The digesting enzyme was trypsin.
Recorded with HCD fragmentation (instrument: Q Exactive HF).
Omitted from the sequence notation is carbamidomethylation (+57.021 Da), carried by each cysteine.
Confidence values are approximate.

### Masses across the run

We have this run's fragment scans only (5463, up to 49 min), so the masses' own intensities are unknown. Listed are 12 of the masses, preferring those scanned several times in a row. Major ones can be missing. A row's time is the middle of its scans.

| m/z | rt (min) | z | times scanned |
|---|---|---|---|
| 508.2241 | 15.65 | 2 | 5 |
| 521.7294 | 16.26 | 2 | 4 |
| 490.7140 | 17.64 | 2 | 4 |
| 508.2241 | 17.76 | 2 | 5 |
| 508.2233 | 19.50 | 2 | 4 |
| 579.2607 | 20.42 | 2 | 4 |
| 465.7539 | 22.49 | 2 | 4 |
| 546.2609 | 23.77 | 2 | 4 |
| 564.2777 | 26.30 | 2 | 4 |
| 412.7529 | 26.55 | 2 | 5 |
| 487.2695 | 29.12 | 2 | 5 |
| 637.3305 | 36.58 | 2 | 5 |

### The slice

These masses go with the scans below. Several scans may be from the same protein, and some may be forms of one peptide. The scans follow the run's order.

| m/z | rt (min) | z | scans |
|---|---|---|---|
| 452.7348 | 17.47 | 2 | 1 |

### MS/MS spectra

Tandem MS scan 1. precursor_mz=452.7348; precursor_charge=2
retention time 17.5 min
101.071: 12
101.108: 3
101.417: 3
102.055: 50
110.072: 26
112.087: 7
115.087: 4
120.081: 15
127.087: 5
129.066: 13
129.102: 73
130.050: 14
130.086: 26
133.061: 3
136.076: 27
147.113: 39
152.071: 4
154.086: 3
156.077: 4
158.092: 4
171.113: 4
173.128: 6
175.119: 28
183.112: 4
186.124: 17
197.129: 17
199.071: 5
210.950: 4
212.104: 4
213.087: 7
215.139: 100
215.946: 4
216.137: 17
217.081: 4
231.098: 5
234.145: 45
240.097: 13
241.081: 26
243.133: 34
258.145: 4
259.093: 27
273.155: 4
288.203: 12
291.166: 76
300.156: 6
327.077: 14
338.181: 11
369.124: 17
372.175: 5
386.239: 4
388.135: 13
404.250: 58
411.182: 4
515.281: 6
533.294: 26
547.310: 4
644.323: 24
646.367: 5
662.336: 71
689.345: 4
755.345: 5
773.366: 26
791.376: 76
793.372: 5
Sequences that fit:
1. LET[Formyl]EIGSK: toss-up
2. LET[Formyl]IEGSK: long shot
The peaks leave doubt about the order of one residue pair.
Ion assignments under the best match:
101.108,immonium K
102.055,immonium E
129.102,y1-H2O
130.086,y1-NH3
147.113,y1
171.113,IG internal
215.139,a2
216.137,y2-H2O
231.098,ET[Formyl]-CO internal
234.145,y2
241.081,ET[Formyl]-H2O internal
243.133,b2
258.145,y5-H2O^2
259.093,ET[Formyl] internal
273.155,y3-H2O
291.166,y3
300.156,EIG internal
372.175,b3
386.239,y4-H2O
388.135,ET[Formyl]E internal
404.250,y4
515.281,y5-H2O
533.294,y5
644.323,y6-H2O
662.336,y6
773.366,y7-H2O
791.376,y7

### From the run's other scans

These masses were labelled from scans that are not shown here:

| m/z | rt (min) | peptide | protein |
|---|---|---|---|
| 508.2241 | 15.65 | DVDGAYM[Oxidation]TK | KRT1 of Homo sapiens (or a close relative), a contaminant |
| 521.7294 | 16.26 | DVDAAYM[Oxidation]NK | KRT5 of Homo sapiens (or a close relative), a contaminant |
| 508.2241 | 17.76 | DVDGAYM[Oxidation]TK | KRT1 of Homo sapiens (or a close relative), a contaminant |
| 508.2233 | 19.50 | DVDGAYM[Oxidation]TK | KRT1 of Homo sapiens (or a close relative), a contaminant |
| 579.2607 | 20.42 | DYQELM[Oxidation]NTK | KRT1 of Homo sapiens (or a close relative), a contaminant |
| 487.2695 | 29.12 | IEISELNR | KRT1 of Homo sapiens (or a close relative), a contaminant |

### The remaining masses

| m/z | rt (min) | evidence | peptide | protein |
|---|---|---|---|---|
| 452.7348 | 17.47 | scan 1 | LET[Formyl]EIGSK (only a guess) | - |
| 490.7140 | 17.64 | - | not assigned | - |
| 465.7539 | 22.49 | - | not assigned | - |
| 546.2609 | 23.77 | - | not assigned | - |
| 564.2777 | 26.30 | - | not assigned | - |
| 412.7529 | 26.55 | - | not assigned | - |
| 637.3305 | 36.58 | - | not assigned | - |